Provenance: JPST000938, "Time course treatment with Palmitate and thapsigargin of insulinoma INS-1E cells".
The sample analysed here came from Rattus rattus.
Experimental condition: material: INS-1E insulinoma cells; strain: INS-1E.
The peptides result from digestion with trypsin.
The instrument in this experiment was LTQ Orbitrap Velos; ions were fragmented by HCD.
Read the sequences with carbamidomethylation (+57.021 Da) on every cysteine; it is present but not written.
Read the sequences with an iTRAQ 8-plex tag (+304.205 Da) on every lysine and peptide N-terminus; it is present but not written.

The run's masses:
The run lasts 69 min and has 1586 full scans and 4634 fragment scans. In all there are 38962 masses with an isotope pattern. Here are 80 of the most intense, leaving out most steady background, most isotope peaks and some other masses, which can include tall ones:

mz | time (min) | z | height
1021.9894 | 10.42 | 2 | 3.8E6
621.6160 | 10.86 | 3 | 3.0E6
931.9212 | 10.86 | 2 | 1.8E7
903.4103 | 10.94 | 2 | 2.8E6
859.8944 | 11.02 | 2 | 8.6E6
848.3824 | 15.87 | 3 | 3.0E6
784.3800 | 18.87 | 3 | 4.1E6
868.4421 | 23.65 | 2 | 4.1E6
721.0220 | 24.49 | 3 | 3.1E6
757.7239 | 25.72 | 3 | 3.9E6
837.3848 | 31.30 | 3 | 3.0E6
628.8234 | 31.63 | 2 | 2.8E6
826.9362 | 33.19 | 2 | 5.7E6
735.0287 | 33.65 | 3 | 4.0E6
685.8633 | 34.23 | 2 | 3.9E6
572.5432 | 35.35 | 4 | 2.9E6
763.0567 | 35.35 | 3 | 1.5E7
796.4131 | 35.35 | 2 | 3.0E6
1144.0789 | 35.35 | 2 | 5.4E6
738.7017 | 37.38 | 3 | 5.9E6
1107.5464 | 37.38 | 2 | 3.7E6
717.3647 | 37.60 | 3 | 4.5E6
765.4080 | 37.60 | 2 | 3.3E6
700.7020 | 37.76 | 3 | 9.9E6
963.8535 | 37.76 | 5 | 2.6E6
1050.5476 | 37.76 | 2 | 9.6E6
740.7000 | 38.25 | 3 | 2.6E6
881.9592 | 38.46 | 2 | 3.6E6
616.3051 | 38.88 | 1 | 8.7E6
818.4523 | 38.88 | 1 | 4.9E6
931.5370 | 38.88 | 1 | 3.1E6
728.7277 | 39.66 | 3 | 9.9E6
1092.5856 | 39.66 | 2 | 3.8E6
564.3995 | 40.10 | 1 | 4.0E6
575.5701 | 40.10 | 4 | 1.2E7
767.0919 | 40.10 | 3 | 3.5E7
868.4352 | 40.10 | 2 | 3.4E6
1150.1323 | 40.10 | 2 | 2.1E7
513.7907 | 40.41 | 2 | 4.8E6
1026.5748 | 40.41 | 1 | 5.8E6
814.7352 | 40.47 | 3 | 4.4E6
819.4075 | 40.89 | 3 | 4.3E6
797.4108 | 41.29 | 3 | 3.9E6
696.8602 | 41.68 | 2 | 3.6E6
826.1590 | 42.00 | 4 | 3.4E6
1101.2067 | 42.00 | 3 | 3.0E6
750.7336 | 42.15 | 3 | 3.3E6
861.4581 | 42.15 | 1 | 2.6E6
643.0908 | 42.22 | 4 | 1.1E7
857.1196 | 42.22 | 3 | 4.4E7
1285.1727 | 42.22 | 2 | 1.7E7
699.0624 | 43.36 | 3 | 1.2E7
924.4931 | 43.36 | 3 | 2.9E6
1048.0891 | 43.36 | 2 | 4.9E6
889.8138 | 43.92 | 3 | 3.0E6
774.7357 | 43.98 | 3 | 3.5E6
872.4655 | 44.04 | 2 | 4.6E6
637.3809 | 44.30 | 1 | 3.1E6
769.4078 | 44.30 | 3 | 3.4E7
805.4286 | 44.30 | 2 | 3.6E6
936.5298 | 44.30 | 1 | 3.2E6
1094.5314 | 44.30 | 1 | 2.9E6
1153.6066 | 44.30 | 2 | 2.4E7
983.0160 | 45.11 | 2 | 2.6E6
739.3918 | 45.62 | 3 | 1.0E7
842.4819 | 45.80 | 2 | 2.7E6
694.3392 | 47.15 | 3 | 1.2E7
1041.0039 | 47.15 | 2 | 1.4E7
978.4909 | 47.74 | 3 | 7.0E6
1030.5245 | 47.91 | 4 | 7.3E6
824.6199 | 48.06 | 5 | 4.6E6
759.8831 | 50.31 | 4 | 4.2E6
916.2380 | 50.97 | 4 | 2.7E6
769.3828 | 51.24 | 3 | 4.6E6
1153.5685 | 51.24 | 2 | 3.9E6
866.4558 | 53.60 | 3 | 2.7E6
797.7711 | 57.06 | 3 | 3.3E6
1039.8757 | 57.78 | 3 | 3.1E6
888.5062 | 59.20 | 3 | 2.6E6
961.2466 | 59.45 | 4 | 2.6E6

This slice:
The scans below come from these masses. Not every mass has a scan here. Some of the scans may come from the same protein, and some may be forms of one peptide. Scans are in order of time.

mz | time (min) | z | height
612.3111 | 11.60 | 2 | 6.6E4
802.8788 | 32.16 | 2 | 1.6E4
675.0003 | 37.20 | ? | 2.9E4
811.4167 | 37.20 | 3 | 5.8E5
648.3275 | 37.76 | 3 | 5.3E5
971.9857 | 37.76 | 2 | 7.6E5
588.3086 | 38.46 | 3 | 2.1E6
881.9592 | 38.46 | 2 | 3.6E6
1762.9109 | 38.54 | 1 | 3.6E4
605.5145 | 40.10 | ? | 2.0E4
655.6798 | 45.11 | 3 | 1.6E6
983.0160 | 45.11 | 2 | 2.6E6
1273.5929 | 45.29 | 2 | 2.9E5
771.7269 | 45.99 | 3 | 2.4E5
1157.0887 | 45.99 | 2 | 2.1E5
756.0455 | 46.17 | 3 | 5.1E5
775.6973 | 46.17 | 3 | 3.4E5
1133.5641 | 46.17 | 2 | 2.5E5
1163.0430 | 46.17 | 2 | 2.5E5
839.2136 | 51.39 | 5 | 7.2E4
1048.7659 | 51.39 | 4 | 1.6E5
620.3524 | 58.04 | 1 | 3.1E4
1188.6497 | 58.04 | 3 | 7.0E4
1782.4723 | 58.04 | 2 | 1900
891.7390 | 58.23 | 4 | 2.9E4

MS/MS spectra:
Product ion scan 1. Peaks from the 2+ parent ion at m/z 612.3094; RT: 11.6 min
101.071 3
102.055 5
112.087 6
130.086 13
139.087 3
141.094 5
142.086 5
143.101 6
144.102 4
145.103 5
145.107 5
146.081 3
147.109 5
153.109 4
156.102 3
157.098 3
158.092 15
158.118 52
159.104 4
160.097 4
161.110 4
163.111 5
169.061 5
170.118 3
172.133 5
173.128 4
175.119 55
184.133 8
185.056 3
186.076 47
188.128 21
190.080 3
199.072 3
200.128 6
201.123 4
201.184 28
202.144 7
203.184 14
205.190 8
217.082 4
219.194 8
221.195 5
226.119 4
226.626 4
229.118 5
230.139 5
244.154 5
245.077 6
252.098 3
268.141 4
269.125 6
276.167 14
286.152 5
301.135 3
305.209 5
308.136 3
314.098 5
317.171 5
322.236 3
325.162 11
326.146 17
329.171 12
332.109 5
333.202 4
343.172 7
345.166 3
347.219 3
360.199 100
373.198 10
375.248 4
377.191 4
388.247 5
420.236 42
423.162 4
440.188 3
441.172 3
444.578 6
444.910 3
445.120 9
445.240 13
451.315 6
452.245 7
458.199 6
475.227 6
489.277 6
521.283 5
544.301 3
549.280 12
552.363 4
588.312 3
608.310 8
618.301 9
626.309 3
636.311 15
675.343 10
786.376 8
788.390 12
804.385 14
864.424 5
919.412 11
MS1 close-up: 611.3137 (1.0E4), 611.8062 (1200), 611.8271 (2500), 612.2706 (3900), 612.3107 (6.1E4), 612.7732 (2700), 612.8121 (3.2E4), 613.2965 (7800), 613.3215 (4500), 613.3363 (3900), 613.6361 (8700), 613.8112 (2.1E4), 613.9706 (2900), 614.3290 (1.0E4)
Possible peptides: {"DESLDGQR": "confident"}
Source protein: Thyroid hormone receptor interactor 4 (Trip4, A0ABK0LWZ7, Rattus norvegicus)
Ion assignments:
175.119 y1
360.199 y3
475.227 y4
588.312 y5
675.343 y6
804.385 y7
420.236 b1
549.280 b2
636.311 b3
864.424 b5
158.092 y1-17
286.152 y2-17
343.172 y3-17
458.199 y4-17
329.171 y6-18^2
786.376 y7-18
618.301 b3-18
521.283 a2
101.071 immonium Q
102.055 immonium E
112.087 immonium R-17
305.209 intact tag

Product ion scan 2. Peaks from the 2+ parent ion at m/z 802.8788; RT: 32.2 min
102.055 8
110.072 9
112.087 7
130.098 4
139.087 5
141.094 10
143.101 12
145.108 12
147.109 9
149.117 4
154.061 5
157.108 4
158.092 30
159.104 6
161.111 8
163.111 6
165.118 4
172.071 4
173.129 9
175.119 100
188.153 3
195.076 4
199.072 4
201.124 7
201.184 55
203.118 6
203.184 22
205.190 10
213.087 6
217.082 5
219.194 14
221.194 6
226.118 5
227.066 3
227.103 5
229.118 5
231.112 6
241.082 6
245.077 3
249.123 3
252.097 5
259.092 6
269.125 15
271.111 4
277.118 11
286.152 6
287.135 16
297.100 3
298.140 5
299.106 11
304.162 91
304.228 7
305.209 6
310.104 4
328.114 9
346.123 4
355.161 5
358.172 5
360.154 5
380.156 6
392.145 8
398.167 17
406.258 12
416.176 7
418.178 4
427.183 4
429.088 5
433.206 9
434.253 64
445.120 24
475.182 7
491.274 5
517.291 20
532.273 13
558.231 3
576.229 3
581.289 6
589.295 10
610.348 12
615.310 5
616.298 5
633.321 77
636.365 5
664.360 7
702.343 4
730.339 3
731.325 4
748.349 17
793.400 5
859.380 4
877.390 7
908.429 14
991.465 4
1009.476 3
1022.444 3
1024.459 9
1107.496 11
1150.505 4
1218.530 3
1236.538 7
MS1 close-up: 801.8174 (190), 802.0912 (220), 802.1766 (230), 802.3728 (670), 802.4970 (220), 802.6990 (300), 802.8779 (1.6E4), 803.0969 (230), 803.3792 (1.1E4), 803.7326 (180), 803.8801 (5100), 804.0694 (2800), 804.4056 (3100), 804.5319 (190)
Possible peptides: {"EM(+15.99)FEDTVEER": "probable"}
Source protein: Histone-binding protein RBBP7 (Rbbp7, Q71UF4, Rattus norvegicus)
Ion assignments:
175.119 y1
304.162 y2
433.206 y3
532.273 y4
633.321 y5
748.349 y6
877.390 y7
1024.459 y8
434.253 b1
581.289 b2
157.108 y1-18
158.092 y1-17
286.152 y2-18
287.135 y2-17
416.176 y3-17
615.310 y5-18
616.298 y5-17
730.339 y6-18
731.325 y6-17
859.380 y7-18
1107.496 y9-64
517.291 b2-64
664.360 b3-64
793.400 b4-64
908.429 b5-64
1009.476 b6-64
406.258 a1
173.129 int TV-28
199.072 int DT-18
201.124 int TV
217.082 int DT
227.066 int ED-18
229.118 int VE
241.082 int EE-18
245.077 int ED
249.123 int FE-28
259.092 int EE
277.118 int FE
328.114 int EDT-18
346.123 int EDT
392.145 int FED
102.055 immonium E
112.087 immonium R-17
305.209 intact tag

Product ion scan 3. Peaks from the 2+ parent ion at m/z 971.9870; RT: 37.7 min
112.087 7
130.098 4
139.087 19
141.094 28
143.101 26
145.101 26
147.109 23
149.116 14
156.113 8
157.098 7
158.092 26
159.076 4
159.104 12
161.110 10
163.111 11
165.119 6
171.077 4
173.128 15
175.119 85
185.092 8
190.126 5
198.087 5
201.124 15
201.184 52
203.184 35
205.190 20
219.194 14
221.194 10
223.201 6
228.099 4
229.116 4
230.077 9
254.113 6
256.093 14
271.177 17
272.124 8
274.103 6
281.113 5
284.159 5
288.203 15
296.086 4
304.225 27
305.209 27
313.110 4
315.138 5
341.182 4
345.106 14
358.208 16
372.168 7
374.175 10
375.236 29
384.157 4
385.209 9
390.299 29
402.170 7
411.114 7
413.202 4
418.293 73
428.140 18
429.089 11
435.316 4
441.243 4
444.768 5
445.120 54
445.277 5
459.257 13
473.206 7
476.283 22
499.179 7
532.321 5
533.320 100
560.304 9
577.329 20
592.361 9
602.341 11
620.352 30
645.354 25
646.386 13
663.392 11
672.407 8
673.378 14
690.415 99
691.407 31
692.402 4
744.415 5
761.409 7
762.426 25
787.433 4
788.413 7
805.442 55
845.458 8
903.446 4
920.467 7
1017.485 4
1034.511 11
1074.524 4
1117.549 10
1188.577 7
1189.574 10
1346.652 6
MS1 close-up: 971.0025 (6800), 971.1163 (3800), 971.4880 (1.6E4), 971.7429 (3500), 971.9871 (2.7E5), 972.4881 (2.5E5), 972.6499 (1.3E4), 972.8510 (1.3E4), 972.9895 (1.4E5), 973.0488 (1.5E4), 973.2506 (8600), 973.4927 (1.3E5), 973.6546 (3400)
Possible peptides: {"IDSAAM(+15.99)NDDITTSLR": "confident"}
Source protein: DIS3 homolog, exosome endoribonuclease and 3'-5' exoribonuclease (Dis3, F7EPZ4, Rattus norvegicus)
Ion assignments:
175.119 y1
288.203 y2
375.236 y3
476.283 y4
577.329 y5
690.415 y6
805.442 y7
920.467 y8
1034.511 y9
418.293 b1
533.320 b2
620.352 b3
762.426 b5
158.092 y1-17
271.177 y2-17
358.208 y3-17
459.257 y4-17
560.304 y5-17
672.407 y6-18
787.433 y7-18
788.413 y7-17
903.446 y8-17
1017.485 y9-17
1117.549 y10-64
1188.577 y11-64
1346.652 y13-64
602.341 b3-18
673.378 b4-18
744.415 b5-18
845.458 b6-64
1074.524 b8-64
1189.574 b9-64
390.299 a1
592.361 a3
159.076 int SA
173.128 int SL-28
201.124 int SL
229.116 int DI
230.077 int ND
256.093 int DSA-18
274.103 int DSA
345.106 int NDD
112.087 immonium R-17
305.209 intact tag
691.407 y6 iso1
692.402 y6 iso2

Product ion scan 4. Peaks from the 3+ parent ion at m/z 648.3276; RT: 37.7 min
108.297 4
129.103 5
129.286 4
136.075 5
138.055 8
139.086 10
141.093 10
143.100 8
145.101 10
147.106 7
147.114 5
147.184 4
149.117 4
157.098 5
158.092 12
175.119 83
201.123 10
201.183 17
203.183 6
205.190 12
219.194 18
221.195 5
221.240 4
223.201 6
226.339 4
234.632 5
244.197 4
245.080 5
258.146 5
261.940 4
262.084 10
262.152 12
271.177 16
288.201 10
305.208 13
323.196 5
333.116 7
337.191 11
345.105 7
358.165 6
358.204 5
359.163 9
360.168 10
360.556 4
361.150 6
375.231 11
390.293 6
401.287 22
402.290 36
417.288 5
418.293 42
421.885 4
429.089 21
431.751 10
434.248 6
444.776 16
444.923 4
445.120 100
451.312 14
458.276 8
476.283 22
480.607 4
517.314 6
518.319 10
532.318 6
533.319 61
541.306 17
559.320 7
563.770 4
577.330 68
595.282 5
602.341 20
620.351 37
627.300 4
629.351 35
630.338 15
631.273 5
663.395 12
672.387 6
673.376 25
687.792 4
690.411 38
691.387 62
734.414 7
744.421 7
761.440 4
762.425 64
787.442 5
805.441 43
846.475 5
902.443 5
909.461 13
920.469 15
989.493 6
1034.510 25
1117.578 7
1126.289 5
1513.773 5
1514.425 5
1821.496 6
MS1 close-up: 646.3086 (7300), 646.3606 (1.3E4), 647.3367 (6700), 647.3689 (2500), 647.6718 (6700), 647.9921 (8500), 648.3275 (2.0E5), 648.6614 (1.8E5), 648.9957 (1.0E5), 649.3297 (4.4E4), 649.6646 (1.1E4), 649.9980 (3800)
The same neutral mass as scan 3, at another charge and at about the same time. Recurring here: scan 3's y2, y3, y4, y5, y6, y7, y8 and y9.
Possible peptides: {"IDSAAM(+15.99)NDDITTSLR": "confident"}
Source protein: DIS3 homolog, exosome endoribonuclease and 3'-5' exoribonuclease (Dis3, F7EPZ4, Rattus norvegicus)
Ion assignments:
175.119 y1
288.201 y2
375.231 y3
476.283 y4
577.330 y5
690.411 y6
805.441 y7
920.469 y8
1034.510 y9
418.293 b1
533.319 b2
620.351 b3
691.387 b4
762.425 b5
909.461 b6
158.092 y1-17
271.177 y2-17
358.204 y3-17
458.276 y4-18
559.320 y5-18
672.387 y6-18
337.191 y6-17^2
787.442 y7-18
902.443 y8-18
602.341 b3-18
673.376 b4-18
744.421 b5-18
390.293 a1
663.395 a4
201.123 int SL
262.084 int M(+15.99)N
333.116 int AM(+15.99)N
345.105 int NDD
305.208 intact tag

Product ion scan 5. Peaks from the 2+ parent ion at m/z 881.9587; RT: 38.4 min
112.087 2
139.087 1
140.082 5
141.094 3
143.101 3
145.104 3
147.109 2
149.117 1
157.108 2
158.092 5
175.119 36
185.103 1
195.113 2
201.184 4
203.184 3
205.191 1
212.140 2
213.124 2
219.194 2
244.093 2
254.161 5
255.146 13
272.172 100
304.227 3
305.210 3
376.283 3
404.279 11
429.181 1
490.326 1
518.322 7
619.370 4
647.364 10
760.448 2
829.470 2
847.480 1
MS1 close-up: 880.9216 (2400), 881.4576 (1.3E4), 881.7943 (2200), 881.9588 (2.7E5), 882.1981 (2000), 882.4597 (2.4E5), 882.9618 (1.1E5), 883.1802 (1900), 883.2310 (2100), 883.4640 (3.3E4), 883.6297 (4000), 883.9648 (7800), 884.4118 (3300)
Possible peptides: {"VNEISVEVDSDPR": "confident"}
Source protein: Multifunctional protein CAD (Cad, A0A8I5ZMM2, Rattus norvegicus)
Ion assignments:
175.119 y1
272.172 y2
404.279 b1
518.322 b2
647.364 b3
760.448 b4
847.480 b5
157.108 y1-18
158.092 y1-17
254.161 y2-18
255.146 y2-17
829.470 b5-18
376.283 a1
490.326 a2
619.370 a3
244.093 int NE
112.087 immonium R-17
305.210 intact tag

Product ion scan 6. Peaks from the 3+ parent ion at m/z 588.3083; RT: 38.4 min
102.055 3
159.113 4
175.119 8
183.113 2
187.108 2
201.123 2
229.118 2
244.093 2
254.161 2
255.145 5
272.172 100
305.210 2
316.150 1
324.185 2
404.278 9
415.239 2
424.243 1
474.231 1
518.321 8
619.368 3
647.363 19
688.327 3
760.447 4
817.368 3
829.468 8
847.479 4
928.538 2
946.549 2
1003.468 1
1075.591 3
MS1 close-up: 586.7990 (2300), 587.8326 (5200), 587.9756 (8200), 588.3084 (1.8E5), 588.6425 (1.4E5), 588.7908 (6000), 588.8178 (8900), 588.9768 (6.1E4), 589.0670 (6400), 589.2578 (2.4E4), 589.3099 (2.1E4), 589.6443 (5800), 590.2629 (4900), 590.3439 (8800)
The same neutral mass as scan 5, in a different charge state and at about the same time. Shared peaks include scan 5's b1, b2, b3, b4, b5, y1 and y2.
Possible peptides: {"VNEISVEVDSDPR": "confident"}
Source protein: Multifunctional protein CAD (Cad, A0A8I5ZMM2, Rattus norvegicus)
Ion assignments:
175.119 y1
272.172 y2
474.231 y4
688.327 y6
817.368 y7
1003.468 y9
404.278 b1
518.321 b2
647.363 b3
760.447 b4
847.479 b5
946.549 b6
1075.591 b7
254.161 y2-18
255.145 y2-17
829.468 b5-18
928.538 b6-18
619.368 a3
159.113 int SV-28
183.113 int IS-18
187.108 int SV
201.123 int IS
229.118 int VE
244.093 int NE
316.150 int SVE
102.055 immonium E
305.210 intact tag

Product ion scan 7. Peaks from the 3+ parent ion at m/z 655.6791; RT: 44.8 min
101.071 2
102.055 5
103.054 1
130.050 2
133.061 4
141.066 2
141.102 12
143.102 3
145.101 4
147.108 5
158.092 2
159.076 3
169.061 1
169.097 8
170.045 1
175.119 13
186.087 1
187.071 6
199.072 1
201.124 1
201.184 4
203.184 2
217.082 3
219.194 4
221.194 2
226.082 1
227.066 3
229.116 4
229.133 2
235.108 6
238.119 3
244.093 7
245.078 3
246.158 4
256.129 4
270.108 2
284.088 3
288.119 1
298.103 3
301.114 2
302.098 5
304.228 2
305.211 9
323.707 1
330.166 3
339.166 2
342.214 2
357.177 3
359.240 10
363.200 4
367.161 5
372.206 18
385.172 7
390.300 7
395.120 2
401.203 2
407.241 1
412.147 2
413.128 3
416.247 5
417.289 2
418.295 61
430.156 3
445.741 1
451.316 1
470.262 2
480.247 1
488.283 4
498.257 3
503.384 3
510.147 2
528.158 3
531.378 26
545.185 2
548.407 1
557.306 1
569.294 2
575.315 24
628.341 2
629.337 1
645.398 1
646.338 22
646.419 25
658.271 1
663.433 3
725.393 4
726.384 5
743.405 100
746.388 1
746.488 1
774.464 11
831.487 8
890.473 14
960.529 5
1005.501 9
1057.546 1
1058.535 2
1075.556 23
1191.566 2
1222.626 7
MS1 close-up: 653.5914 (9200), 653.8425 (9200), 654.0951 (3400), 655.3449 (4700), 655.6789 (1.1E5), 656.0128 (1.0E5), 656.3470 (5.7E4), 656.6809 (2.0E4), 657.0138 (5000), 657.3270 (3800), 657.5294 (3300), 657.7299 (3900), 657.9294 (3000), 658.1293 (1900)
Possible peptides: {"ILDQGEDFPASELAR": "confident"}
Source protein: Endoplasmic reticulum resident protein 29 (Erp29, P52555, Rattus norvegicus)
Ion assignments:
175.119 y1
246.158 y2
359.240 y3
488.283 y4
575.315 y5
743.405 y7
372.206 y7^2
890.473 y8
445.741 y8^2
1005.501 y9
1191.566 y11
418.295 b1
531.378 b2
774.464 b4
831.487 b5
960.529 b6
1075.556 b7
1222.626 b8
158.092 y1-17
229.133 y2-17
342.214 y3-17
557.306 y5-18
628.341 y6-18
725.393 y7-18
726.384 y7-17
363.200 y7-18^2
1057.546 b7-18
1058.535 b7-17
390.300 a1
503.384 a2
141.066 int AS-18
141.102 int PA-28
159.076 int AS
169.061 int GE-18
169.097 int PA
186.087 int QG
187.071 int GE
199.072 int SE-18
201.124 int LD-28
217.082 int SE
227.066 int ED-18
229.116 int LD
238.119 int PAS-18
244.093 int DQ
245.078 int ED
256.129 int PAS
270.108 int ASE-18
284.088 int GED-18
288.119 int ASE
301.114 int DQG
302.098 int GED
330.166 int SEL
357.177 int LDQ
385.172 int PASE
401.203 int ASEL
430.156 int DQGE
498.257 int PASEL
569.294 int PASELA
101.071 immonium Q
102.055 immonium E
305.211 intact tag
629.337 y6-18 iso1

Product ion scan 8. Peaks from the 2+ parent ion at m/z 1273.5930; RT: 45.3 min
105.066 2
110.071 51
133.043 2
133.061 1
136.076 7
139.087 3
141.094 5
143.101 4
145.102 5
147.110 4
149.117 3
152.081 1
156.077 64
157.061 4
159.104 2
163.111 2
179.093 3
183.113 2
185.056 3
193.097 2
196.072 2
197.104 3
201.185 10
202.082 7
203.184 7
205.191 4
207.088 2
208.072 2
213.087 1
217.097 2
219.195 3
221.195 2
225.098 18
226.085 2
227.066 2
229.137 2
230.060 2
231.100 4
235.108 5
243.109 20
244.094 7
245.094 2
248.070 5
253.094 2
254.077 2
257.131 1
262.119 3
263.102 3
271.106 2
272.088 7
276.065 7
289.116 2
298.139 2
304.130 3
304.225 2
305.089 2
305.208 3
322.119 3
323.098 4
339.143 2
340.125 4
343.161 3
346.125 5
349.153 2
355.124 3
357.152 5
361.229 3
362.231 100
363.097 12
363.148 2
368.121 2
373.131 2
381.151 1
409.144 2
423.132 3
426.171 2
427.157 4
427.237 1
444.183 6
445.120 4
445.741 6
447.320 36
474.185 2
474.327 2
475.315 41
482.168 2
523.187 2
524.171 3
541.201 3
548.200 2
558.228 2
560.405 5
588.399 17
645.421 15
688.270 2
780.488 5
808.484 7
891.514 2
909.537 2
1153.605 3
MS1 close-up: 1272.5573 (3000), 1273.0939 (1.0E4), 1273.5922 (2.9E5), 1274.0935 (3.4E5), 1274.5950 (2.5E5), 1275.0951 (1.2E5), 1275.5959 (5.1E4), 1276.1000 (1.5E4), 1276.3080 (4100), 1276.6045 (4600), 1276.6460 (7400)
Possible peptides: unknown

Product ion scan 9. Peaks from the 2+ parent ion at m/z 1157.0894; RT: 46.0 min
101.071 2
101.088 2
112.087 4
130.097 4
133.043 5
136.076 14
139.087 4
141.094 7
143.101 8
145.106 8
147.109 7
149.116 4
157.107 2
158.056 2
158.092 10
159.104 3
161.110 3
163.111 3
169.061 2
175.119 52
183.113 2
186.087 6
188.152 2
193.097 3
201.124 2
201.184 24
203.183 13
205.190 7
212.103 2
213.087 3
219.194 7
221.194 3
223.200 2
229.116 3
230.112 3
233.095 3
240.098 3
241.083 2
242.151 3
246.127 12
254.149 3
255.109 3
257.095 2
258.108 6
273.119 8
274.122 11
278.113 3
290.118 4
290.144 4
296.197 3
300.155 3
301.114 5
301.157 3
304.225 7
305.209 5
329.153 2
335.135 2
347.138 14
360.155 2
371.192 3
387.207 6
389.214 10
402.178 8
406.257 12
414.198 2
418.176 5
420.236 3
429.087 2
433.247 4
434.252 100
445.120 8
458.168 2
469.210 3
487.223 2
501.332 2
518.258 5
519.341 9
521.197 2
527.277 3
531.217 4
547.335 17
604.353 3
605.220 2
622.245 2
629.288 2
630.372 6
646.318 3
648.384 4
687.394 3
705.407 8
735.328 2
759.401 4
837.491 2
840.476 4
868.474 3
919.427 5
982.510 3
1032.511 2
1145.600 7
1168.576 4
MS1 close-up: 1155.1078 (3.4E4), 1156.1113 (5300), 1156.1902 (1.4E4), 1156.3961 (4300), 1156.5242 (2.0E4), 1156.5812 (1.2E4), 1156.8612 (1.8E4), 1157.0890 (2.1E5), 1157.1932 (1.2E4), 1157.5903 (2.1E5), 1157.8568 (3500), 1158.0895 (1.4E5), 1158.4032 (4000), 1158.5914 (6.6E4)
Possible peptides: {"ELTGYNADLICLQEVDR": "confident"}
Source protein: 2',5'-phosphodiesterase 12 (Pde12, Q6AXQ5, Rattus norvegicus)
Ion assignments:
175.119 y1
290.144 y2
389.214 y3
518.258 y4
646.318 y5
759.401 y6
919.427 y7
1032.511 y8
1145.600 y9
434.252 b1
547.335 b2
648.384 b3
705.407 b4
868.474 b5
982.510 b6
1168.576 b8
157.107 y1-18
158.092 y1-17
273.119 y2-17
629.288 y5-17
630.372 b3-18
687.394 b4-18
406.257 a1
519.341 a2
840.476 a5
186.087 int NA
201.124 int DL-28
229.116 int DL
230.112 int QE-28
240.098 int QE-18
242.151 int LQ
246.127 int IC-28
258.108 int QE
274.122 int IC
278.113 int YN
300.155 int ADL
301.114 int NAD
335.135 int GYN
371.192 int LQE
387.207 int LIC
402.178 int CLQ
414.198 int NADL
531.217 int CLQE
101.071 immonium Q
112.087 immonium R-17
133.043 immonium C(cam)
136.076 immonium Y
305.209 intact tag

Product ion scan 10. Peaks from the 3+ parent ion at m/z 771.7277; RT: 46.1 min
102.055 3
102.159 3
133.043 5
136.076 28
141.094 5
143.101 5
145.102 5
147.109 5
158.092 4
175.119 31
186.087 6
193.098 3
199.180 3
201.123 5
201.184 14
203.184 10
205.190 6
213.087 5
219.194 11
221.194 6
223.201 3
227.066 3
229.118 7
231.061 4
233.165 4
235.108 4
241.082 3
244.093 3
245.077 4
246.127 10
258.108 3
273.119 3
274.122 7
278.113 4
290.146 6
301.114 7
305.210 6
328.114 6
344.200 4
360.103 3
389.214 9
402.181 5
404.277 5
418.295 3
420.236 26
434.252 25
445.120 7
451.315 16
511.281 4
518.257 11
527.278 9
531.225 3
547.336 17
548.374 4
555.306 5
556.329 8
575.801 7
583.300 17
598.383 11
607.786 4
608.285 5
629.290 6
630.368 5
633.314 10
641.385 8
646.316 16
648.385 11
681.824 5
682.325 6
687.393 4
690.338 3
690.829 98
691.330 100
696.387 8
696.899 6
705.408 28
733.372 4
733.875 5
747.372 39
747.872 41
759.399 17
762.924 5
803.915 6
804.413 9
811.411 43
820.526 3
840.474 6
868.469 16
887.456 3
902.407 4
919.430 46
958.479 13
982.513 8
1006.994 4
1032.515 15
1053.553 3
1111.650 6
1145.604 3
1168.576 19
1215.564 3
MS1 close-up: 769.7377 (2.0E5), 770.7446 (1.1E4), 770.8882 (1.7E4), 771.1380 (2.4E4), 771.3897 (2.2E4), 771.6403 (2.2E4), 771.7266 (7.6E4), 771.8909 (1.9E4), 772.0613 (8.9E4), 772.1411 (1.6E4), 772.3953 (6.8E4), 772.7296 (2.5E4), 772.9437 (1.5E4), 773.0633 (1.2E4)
The same neutral mass as scan 9, in a different charge state and at about the same time. Recurring here: scan 9's y2, y3, y4, y5, y6, y7, y8 and y9.
Possible peptides: {"ELTGYNADLICLQEVDR": "confident"}
Source protein: 2',5'-phosphodiesterase 12 (Pde12, Q6AXQ5, Rattus norvegicus)
Ion assignments:
175.119 y1
290.146 y2
389.214 y3
518.257 y4
646.316 y5
759.399 y6
919.430 y7
1032.515 y8
1145.604 y9
434.252 b1
547.336 b2
648.385 b3
705.408 b4
868.469 b5
982.513 b6
1053.553 b7
1168.576 b8
158.092 y1-17
273.119 y2-17
629.290 y5-17
902.407 y7-17
687.393 b4-18
840.474 a5
301.114 int NAD
402.181 int CLQ
531.225 int CLQE
102.055 immonium E
133.043 immonium C(cam)
136.076 immonium Y
305.210 intact tag

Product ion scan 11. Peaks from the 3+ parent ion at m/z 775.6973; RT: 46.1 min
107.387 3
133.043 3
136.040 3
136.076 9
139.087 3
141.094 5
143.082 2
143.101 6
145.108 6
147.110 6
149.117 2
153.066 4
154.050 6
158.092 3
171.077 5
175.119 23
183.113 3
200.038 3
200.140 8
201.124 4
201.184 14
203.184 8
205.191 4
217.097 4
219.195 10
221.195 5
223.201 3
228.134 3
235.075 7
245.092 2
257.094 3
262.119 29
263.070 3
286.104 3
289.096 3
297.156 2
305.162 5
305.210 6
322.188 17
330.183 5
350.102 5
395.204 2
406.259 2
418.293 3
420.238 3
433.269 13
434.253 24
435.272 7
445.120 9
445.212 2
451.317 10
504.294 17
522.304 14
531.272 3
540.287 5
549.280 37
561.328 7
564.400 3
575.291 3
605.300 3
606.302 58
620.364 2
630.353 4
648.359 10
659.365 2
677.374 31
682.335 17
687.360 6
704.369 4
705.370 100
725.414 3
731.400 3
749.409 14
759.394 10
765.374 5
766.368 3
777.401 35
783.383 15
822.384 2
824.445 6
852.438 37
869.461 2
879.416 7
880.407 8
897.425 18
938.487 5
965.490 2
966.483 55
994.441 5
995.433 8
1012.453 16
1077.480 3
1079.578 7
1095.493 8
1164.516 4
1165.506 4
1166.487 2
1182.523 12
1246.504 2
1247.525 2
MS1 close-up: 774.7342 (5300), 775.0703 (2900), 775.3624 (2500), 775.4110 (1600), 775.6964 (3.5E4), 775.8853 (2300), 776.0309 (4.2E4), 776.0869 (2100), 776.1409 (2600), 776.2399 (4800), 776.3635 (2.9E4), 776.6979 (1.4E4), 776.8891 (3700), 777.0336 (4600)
Possible peptides: {"EDGVFNISM(+15.99)DNTCSLFR": "confident"}
Source protein: GMP synthase [glutamine-hydrolyzing] (Gmps, Q4V7C6, Rattus norvegicus)
Ion assignments:
175.119 y1
322.188 y2
435.272 y3
522.304 y4
682.335 y5
783.383 y6
897.425 y7
1012.453 y8
434.253 b1
549.280 b2
606.302 b3
705.370 b4
852.438 b5
966.483 b6
1079.578 b7
158.092 y1-17
305.162 y2-17
504.294 y4-18
765.374 y6-18
879.416 y7-18
880.407 y7-17
994.441 y8-18
995.433 y8-17
1095.493 y9-64
1182.523 y10-64
531.272 b2-18
687.360 b4-18
406.259 a1
677.374 a4
824.445 a5
938.487 a6
183.113 int IS-18
200.140 int NI-28
201.124 int IS
228.134 int NI
235.075 int SM(+15.99)
262.119 int FN
263.070 int M(+15.99)D
350.102 int SM(+15.99)D
133.043 immonium C(cam)
305.210 intact tag
766.368 y6-18 iso1

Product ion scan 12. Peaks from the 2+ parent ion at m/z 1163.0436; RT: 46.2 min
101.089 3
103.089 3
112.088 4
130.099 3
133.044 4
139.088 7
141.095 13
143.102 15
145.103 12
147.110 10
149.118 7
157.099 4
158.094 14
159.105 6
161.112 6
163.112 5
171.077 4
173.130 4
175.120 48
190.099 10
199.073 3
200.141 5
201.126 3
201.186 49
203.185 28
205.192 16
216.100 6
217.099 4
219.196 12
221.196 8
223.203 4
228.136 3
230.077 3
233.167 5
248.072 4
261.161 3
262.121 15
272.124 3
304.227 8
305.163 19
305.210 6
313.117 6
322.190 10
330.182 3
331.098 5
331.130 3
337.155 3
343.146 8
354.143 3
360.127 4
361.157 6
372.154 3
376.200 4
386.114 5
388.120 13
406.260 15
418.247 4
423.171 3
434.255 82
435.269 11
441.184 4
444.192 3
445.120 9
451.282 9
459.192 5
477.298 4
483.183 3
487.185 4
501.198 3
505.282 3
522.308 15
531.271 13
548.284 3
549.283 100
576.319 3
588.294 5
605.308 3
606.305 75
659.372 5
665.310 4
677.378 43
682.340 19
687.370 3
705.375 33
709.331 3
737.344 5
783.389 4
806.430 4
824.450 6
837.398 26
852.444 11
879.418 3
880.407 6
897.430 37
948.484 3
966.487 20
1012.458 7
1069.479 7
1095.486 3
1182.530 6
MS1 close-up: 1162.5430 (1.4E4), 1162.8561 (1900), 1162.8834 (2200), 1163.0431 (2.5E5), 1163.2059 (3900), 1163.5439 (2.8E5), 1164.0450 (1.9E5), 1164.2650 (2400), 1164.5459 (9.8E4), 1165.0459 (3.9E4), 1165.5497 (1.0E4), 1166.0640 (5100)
The same neutral mass as scan 11, at another charge and at about the same time. Recurring here: that scan's y1, y2, y3, y4, y5, y6, y7 and y8.
Possible peptides: {"EDGVFNISM(+15.99)DNTCSLFR": "confident"}
Source protein: GMP synthase [glutamine-hydrolyzing] (Gmps, Q4V7C6, Rattus norvegicus)
Ion assignments:
175.120 y1
322.190 y2
435.269 y3
522.308 y4
682.340 y5
783.389 y6
897.430 y7
1012.458 y8
737.344 y12^2
434.255 b1
549.283 b2
606.305 b3
705.375 b4
852.444 b5
966.487 b6
158.094 y1-17
305.163 y2-17
418.247 y3-17
505.282 y4-17
665.310 y5-17
879.418 y7-18
880.407 y7-17
1095.486 y9-64
1182.530 y10-64
531.271 b2-18
588.294 b3-18
687.370 b4-18
948.484 b6-18
406.260 a1
677.378 a4
824.450 a5
157.099 int GV
173.130 int IS-28
200.141 int NI-28
201.126 int IS
216.100 int NT
228.136 int NI
230.077 int DN
233.167 int LF-28
248.072 int CS
261.161 int LF
262.121 int FN
272.124 int DGV
313.117 int DNT-18
331.130 int DNT
343.146 int CSL-18
361.157 int CSL
112.088 immonium R-17
133.044 immonium C(cam)
305.210 intact tag

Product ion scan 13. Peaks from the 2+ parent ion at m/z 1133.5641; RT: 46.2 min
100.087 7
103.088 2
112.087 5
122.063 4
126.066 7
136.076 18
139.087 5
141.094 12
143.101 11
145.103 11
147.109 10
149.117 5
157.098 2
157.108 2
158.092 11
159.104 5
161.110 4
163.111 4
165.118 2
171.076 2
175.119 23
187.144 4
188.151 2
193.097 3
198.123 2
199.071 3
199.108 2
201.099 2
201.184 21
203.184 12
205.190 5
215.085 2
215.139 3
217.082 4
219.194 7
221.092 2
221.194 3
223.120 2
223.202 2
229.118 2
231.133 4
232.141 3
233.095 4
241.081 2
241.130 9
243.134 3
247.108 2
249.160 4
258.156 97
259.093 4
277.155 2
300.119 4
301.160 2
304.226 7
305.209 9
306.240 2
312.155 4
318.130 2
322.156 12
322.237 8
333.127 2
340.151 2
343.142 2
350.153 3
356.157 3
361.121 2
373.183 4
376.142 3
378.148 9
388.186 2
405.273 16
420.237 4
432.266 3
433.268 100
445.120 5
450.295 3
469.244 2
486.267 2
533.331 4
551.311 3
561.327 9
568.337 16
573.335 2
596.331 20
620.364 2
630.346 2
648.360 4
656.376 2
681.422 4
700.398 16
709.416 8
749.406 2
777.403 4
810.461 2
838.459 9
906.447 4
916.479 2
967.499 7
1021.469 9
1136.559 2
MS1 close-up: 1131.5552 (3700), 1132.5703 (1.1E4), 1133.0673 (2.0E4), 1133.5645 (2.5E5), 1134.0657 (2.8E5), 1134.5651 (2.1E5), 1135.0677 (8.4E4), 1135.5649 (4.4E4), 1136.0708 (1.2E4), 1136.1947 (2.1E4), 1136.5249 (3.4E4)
Possible peptides: {"QYLEEVGYTDTILDM(+15.99)R": "probable"}
Source protein: Striatin 4 (Strn4, A0A8I6AK86, Rattus norvegicus)
Ion assignments:
175.119 y1
322.156 y2
433.268 b1
596.331 b2
709.416 b3
838.459 b4
967.499 b5
157.108 y1-18
158.092 y1-17
258.156 y2-64
373.183 y3-64
486.267 y4-64
700.398 y6-64
916.479 y8-64
1136.559 y10-64
405.273 a1
568.337 a2
681.422 a3
810.461 a4
300.119 int TDT-18
318.130 int TDT
112.087 immonium R-17
136.076 immonium Y
305.209 intact tag

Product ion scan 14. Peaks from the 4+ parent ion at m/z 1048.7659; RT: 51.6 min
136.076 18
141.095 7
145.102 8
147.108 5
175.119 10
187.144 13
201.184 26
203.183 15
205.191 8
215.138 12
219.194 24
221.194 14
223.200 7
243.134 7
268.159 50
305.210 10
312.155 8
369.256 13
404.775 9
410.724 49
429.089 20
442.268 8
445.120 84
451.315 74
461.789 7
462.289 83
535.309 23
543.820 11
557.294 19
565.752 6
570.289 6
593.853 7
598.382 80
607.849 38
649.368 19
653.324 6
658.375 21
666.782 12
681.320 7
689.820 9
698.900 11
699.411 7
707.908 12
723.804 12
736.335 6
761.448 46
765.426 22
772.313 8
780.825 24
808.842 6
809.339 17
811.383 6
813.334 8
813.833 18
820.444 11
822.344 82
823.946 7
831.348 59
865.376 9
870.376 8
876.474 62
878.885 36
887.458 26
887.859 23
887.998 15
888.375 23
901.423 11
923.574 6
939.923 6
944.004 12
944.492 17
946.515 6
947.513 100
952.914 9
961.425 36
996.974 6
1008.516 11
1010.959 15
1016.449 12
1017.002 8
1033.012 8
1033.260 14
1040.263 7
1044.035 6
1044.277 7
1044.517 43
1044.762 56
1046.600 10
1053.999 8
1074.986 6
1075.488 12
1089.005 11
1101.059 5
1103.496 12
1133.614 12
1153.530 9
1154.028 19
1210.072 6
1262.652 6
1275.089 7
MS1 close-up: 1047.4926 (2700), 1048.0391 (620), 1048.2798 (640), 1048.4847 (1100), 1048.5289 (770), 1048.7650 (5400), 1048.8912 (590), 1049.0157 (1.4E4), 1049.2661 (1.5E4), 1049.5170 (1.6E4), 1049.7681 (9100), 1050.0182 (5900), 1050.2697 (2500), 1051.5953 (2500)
Possible peptides: {"KADYQTVDDEIEANIEEIEANEEDIGDGFRR": "confident"}
Source protein: Calpain-2 catalytic subunit (Capn2, Q07009, Rattus norvegicus)
Ion assignments:
175.119 y1
535.309 y4
268.159 y4^2
820.444 y7
410.724 y7^2
689.820 y12^2
939.923 y16^2
1089.005 y19^2
1153.530 y20^2
1210.072 y21^2
369.256 b1^2
404.775 b2^2
923.574 b3
462.289 b3^2
543.820 b4^2
607.849 b5^2
658.375 b6^2
707.908 b7^2
765.426 b8^2
887.458 b10^2
944.004 b11^2
1008.516 b12^2
1044.035 b13^2
1101.059 b14^2
649.368 b6-18^2
698.900 b7-18^2
1044.277 parent-18^4
1044.517 parent-17^4
136.076 immonium Y
305.210 intact tag
699.411 b7-18^2 iso1
944.492 b11^2 iso1
1044.762 parent-17^4 iso1
1154.028 y20^2 iso1

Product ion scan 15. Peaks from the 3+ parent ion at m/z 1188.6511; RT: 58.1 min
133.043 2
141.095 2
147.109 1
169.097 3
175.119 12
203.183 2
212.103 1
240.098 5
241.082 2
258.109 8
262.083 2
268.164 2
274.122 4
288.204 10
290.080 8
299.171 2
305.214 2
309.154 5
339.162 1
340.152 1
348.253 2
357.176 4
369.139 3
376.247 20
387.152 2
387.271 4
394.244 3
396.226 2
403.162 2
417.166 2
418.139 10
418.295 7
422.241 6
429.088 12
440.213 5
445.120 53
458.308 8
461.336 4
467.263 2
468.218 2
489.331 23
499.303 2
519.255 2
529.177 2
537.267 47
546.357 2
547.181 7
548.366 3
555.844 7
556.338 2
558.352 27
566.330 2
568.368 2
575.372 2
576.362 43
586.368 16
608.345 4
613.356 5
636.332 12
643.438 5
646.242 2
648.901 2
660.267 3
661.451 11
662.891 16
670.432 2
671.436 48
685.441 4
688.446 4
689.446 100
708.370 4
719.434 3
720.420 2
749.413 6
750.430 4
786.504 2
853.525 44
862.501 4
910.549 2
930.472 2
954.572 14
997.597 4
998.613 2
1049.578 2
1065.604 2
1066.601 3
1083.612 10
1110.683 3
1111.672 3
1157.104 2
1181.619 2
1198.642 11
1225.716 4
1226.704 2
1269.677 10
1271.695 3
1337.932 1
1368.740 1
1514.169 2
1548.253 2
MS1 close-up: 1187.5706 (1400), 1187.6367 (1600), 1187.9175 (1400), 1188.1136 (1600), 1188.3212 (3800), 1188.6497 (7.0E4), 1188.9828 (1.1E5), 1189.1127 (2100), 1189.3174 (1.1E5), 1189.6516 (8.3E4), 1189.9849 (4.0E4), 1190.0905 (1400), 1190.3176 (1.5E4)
Possible peptides: {"ALSIPPNIDVLLCEQEVVADETPAVQAVLR": "confident"}
Source protein: ATP-binding cassette sub-family F member 1 (Abcf1, Q6MG08, Rattus norvegicus)
Ion assignments:
175.119 y1
288.204 y2
387.271 y3
458.308 y4
586.368 y5
685.441 y6
853.525 y8
954.572 y9
1083.612 y10
1198.642 y11
1269.677 y12
1368.740 y13
376.247 b1
489.331 b2
576.362 b3
689.446 b4
786.504 b5
997.597 b7
1110.683 b8
1225.716 b9
1065.604 y10-18
1066.601 y10-17
1181.619 y11-17
558.352 b3-18
671.436 b4-18
348.253 a1
461.336 a2
548.366 a3
661.451 a4
169.097 int PA
212.103 int PN
240.098 int EQ-18
258.109 int EQ
262.083 int CE-28
268.164 int PAV
274.122 int LC
290.080 int CE
299.171 int AVQ
309.154 int PPN
339.162 int QEV-18
357.176 int QEV
369.139 int EQE-18
387.152 int EQE
396.226 int PAVQ
403.162 int LCE
417.166 int ADET
418.139 int CEQ
422.241 int IPPN
440.213 int PNID
467.263 int PAVQA
537.267 int PPNID
547.181 int CEQE
566.330 int PAVQAV
636.332 int PPNIDV
133.043 immonium C(cam)
305.214 intact tag
998.613 b7 iso1
1111.672 b8 iso1
1226.704 b9 iso1

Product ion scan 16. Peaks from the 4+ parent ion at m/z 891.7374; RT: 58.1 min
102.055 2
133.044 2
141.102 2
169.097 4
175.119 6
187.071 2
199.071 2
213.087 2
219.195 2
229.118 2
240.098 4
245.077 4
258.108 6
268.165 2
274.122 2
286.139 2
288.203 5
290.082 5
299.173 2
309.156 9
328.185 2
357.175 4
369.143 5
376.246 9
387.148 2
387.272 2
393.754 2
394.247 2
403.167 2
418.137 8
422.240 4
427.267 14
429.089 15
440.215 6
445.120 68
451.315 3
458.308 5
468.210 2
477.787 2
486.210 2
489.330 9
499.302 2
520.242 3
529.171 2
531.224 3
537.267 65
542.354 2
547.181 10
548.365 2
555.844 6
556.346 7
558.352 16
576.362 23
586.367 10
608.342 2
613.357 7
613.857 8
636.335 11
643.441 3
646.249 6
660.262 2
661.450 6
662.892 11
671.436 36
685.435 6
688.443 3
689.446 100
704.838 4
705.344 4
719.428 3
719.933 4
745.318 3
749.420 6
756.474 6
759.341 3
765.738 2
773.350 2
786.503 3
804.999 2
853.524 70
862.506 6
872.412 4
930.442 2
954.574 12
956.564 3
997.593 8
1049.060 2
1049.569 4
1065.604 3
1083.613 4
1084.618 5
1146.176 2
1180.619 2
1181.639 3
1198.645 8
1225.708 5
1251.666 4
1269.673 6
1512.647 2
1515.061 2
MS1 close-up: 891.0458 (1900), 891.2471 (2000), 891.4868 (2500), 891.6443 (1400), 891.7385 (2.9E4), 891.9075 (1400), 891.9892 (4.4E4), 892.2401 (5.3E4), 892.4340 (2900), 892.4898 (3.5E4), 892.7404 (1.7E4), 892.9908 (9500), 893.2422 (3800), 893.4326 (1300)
The same neutral mass as scan 15, in a different charge state and at about the same time. Recurring here: scan 15's y4, y5, y6, y8, y9, y10, y11 and y12.
Possible peptides: {"ALSIPPNIDVLLCEQEVVADETPAVQAVLR": "confident"}
Source protein: ATP-binding cassette sub-family F member 1 (Abcf1, Q6MG08, Rattus norvegicus)
Ion assignments:
175.119 y1
288.203 y2
387.272 y3
458.308 y4
586.367 y5
685.435 y6
756.474 y7
853.524 y8
427.267 y8^2
954.574 y9
477.787 y9^2
1083.613 y10
1198.645 y11
1269.673 y12
376.246 b1
489.330 b2
576.362 b3
689.446 b4
786.503 b5
997.593 b7
1225.708 b9
1065.604 y10-18
1180.619 y11-18
1251.666 y12-18
558.352 b3-18
671.436 b4-18
548.365 a3
661.450 a4
141.102 int PA-28
169.097 int PA
187.071 int AD
229.118 int ID
240.098 int EQ-18
245.077 int DE
258.108 int EQ
268.165 int PAV
274.122 int LC
286.139 int VAD
290.082 int CE
299.173 int AVQ
309.156 int PPN
328.185 int IDV
357.175 int QEV
369.143 int EQE-18
387.148 int EQE
403.167 int LCE
418.137 int CEQ
422.240 int IPPN
440.215 int PNID
531.224 int LCEQ
537.267 int PPNID
547.181 int CEQE
636.335 int PPNIDV
102.055 immonium E
133.044 immonium C(cam)
1084.618 y10 iso1
1181.639 y11-18 iso1

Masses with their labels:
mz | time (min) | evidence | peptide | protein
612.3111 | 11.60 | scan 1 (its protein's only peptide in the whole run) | DESLDGQR | Trip4 (rests on one peptide)
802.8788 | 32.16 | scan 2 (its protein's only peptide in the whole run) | EM(+15.99)FEDTVEER | Rbbp7 (rests on one peptide)
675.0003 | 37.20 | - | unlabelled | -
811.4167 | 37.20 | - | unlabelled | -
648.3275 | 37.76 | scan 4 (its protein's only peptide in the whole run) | IDSAAM(+15.99)NDDITTSLR | Dis3 (rests on one peptide)
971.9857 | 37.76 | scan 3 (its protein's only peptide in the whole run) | IDSAAM(+15.99)NDDITTSLR | Dis3 (rests on one peptide)
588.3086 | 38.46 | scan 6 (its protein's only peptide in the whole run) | VNEISVEVDSDPR | Cad (rests on one peptide)
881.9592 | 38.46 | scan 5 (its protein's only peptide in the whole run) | VNEISVEVDSDPR | Cad (rests on one peptide)
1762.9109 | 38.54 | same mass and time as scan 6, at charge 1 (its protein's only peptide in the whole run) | VNEISVEVDSDPR | Cad (rests on one peptide)
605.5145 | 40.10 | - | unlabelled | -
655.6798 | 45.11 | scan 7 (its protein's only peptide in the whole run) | ILDQGEDFPASELAR | Erp29 (rests on one peptide)
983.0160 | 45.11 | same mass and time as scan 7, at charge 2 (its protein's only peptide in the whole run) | ILDQGEDFPASELAR | Erp29 (rests on one peptide)
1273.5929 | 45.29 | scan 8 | unlabelled | -
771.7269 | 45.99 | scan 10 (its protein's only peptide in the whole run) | ELTGYNADLICLQEVDR | Pde12 (rests on one peptide)
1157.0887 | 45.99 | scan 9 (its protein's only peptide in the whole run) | ELTGYNADLICLQEVDR | Pde12 (rests on one peptide)
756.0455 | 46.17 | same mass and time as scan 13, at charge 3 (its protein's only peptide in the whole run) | QYLEEVGYTDTILDM(+15.99)R | Strn4 (rests on one peptide)
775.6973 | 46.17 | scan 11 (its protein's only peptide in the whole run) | EDGVFNISM(+15.99)DNTCSLFR | Gmps (rests on one peptide)
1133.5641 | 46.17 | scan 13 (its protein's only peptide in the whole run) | QYLEEVGYTDTILDM(+15.99)R | Strn4 (rests on one peptide)
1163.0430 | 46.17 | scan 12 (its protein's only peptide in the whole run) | EDGVFNISM(+15.99)DNTCSLFR | Gmps (rests on one peptide)
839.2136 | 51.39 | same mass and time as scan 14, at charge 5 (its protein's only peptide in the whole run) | KADYQTVDDEIEANIEEIEANEEDIGDGFRR | Capn2 (rests on one peptide)
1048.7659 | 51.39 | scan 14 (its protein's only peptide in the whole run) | KADYQTVDDEIEANIEEIEANEEDIGDGFRR | Capn2 (rests on one peptide)
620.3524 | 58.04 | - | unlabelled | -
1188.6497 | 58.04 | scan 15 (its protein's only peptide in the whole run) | ALSIPPNIDVLLCEQEVVADETPAVQAVLR | Abcf1 (rests on one peptide)
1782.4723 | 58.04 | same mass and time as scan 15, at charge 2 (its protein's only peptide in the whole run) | ALSIPPNIDVLLCEQEVVADETPAVQAVLR | Abcf1 (rests on one peptide)
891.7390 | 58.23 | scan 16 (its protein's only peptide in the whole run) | ALSIPPNIDVLLCEQEVVADETPAVQAVLR | Abcf1 (rests on one peptide)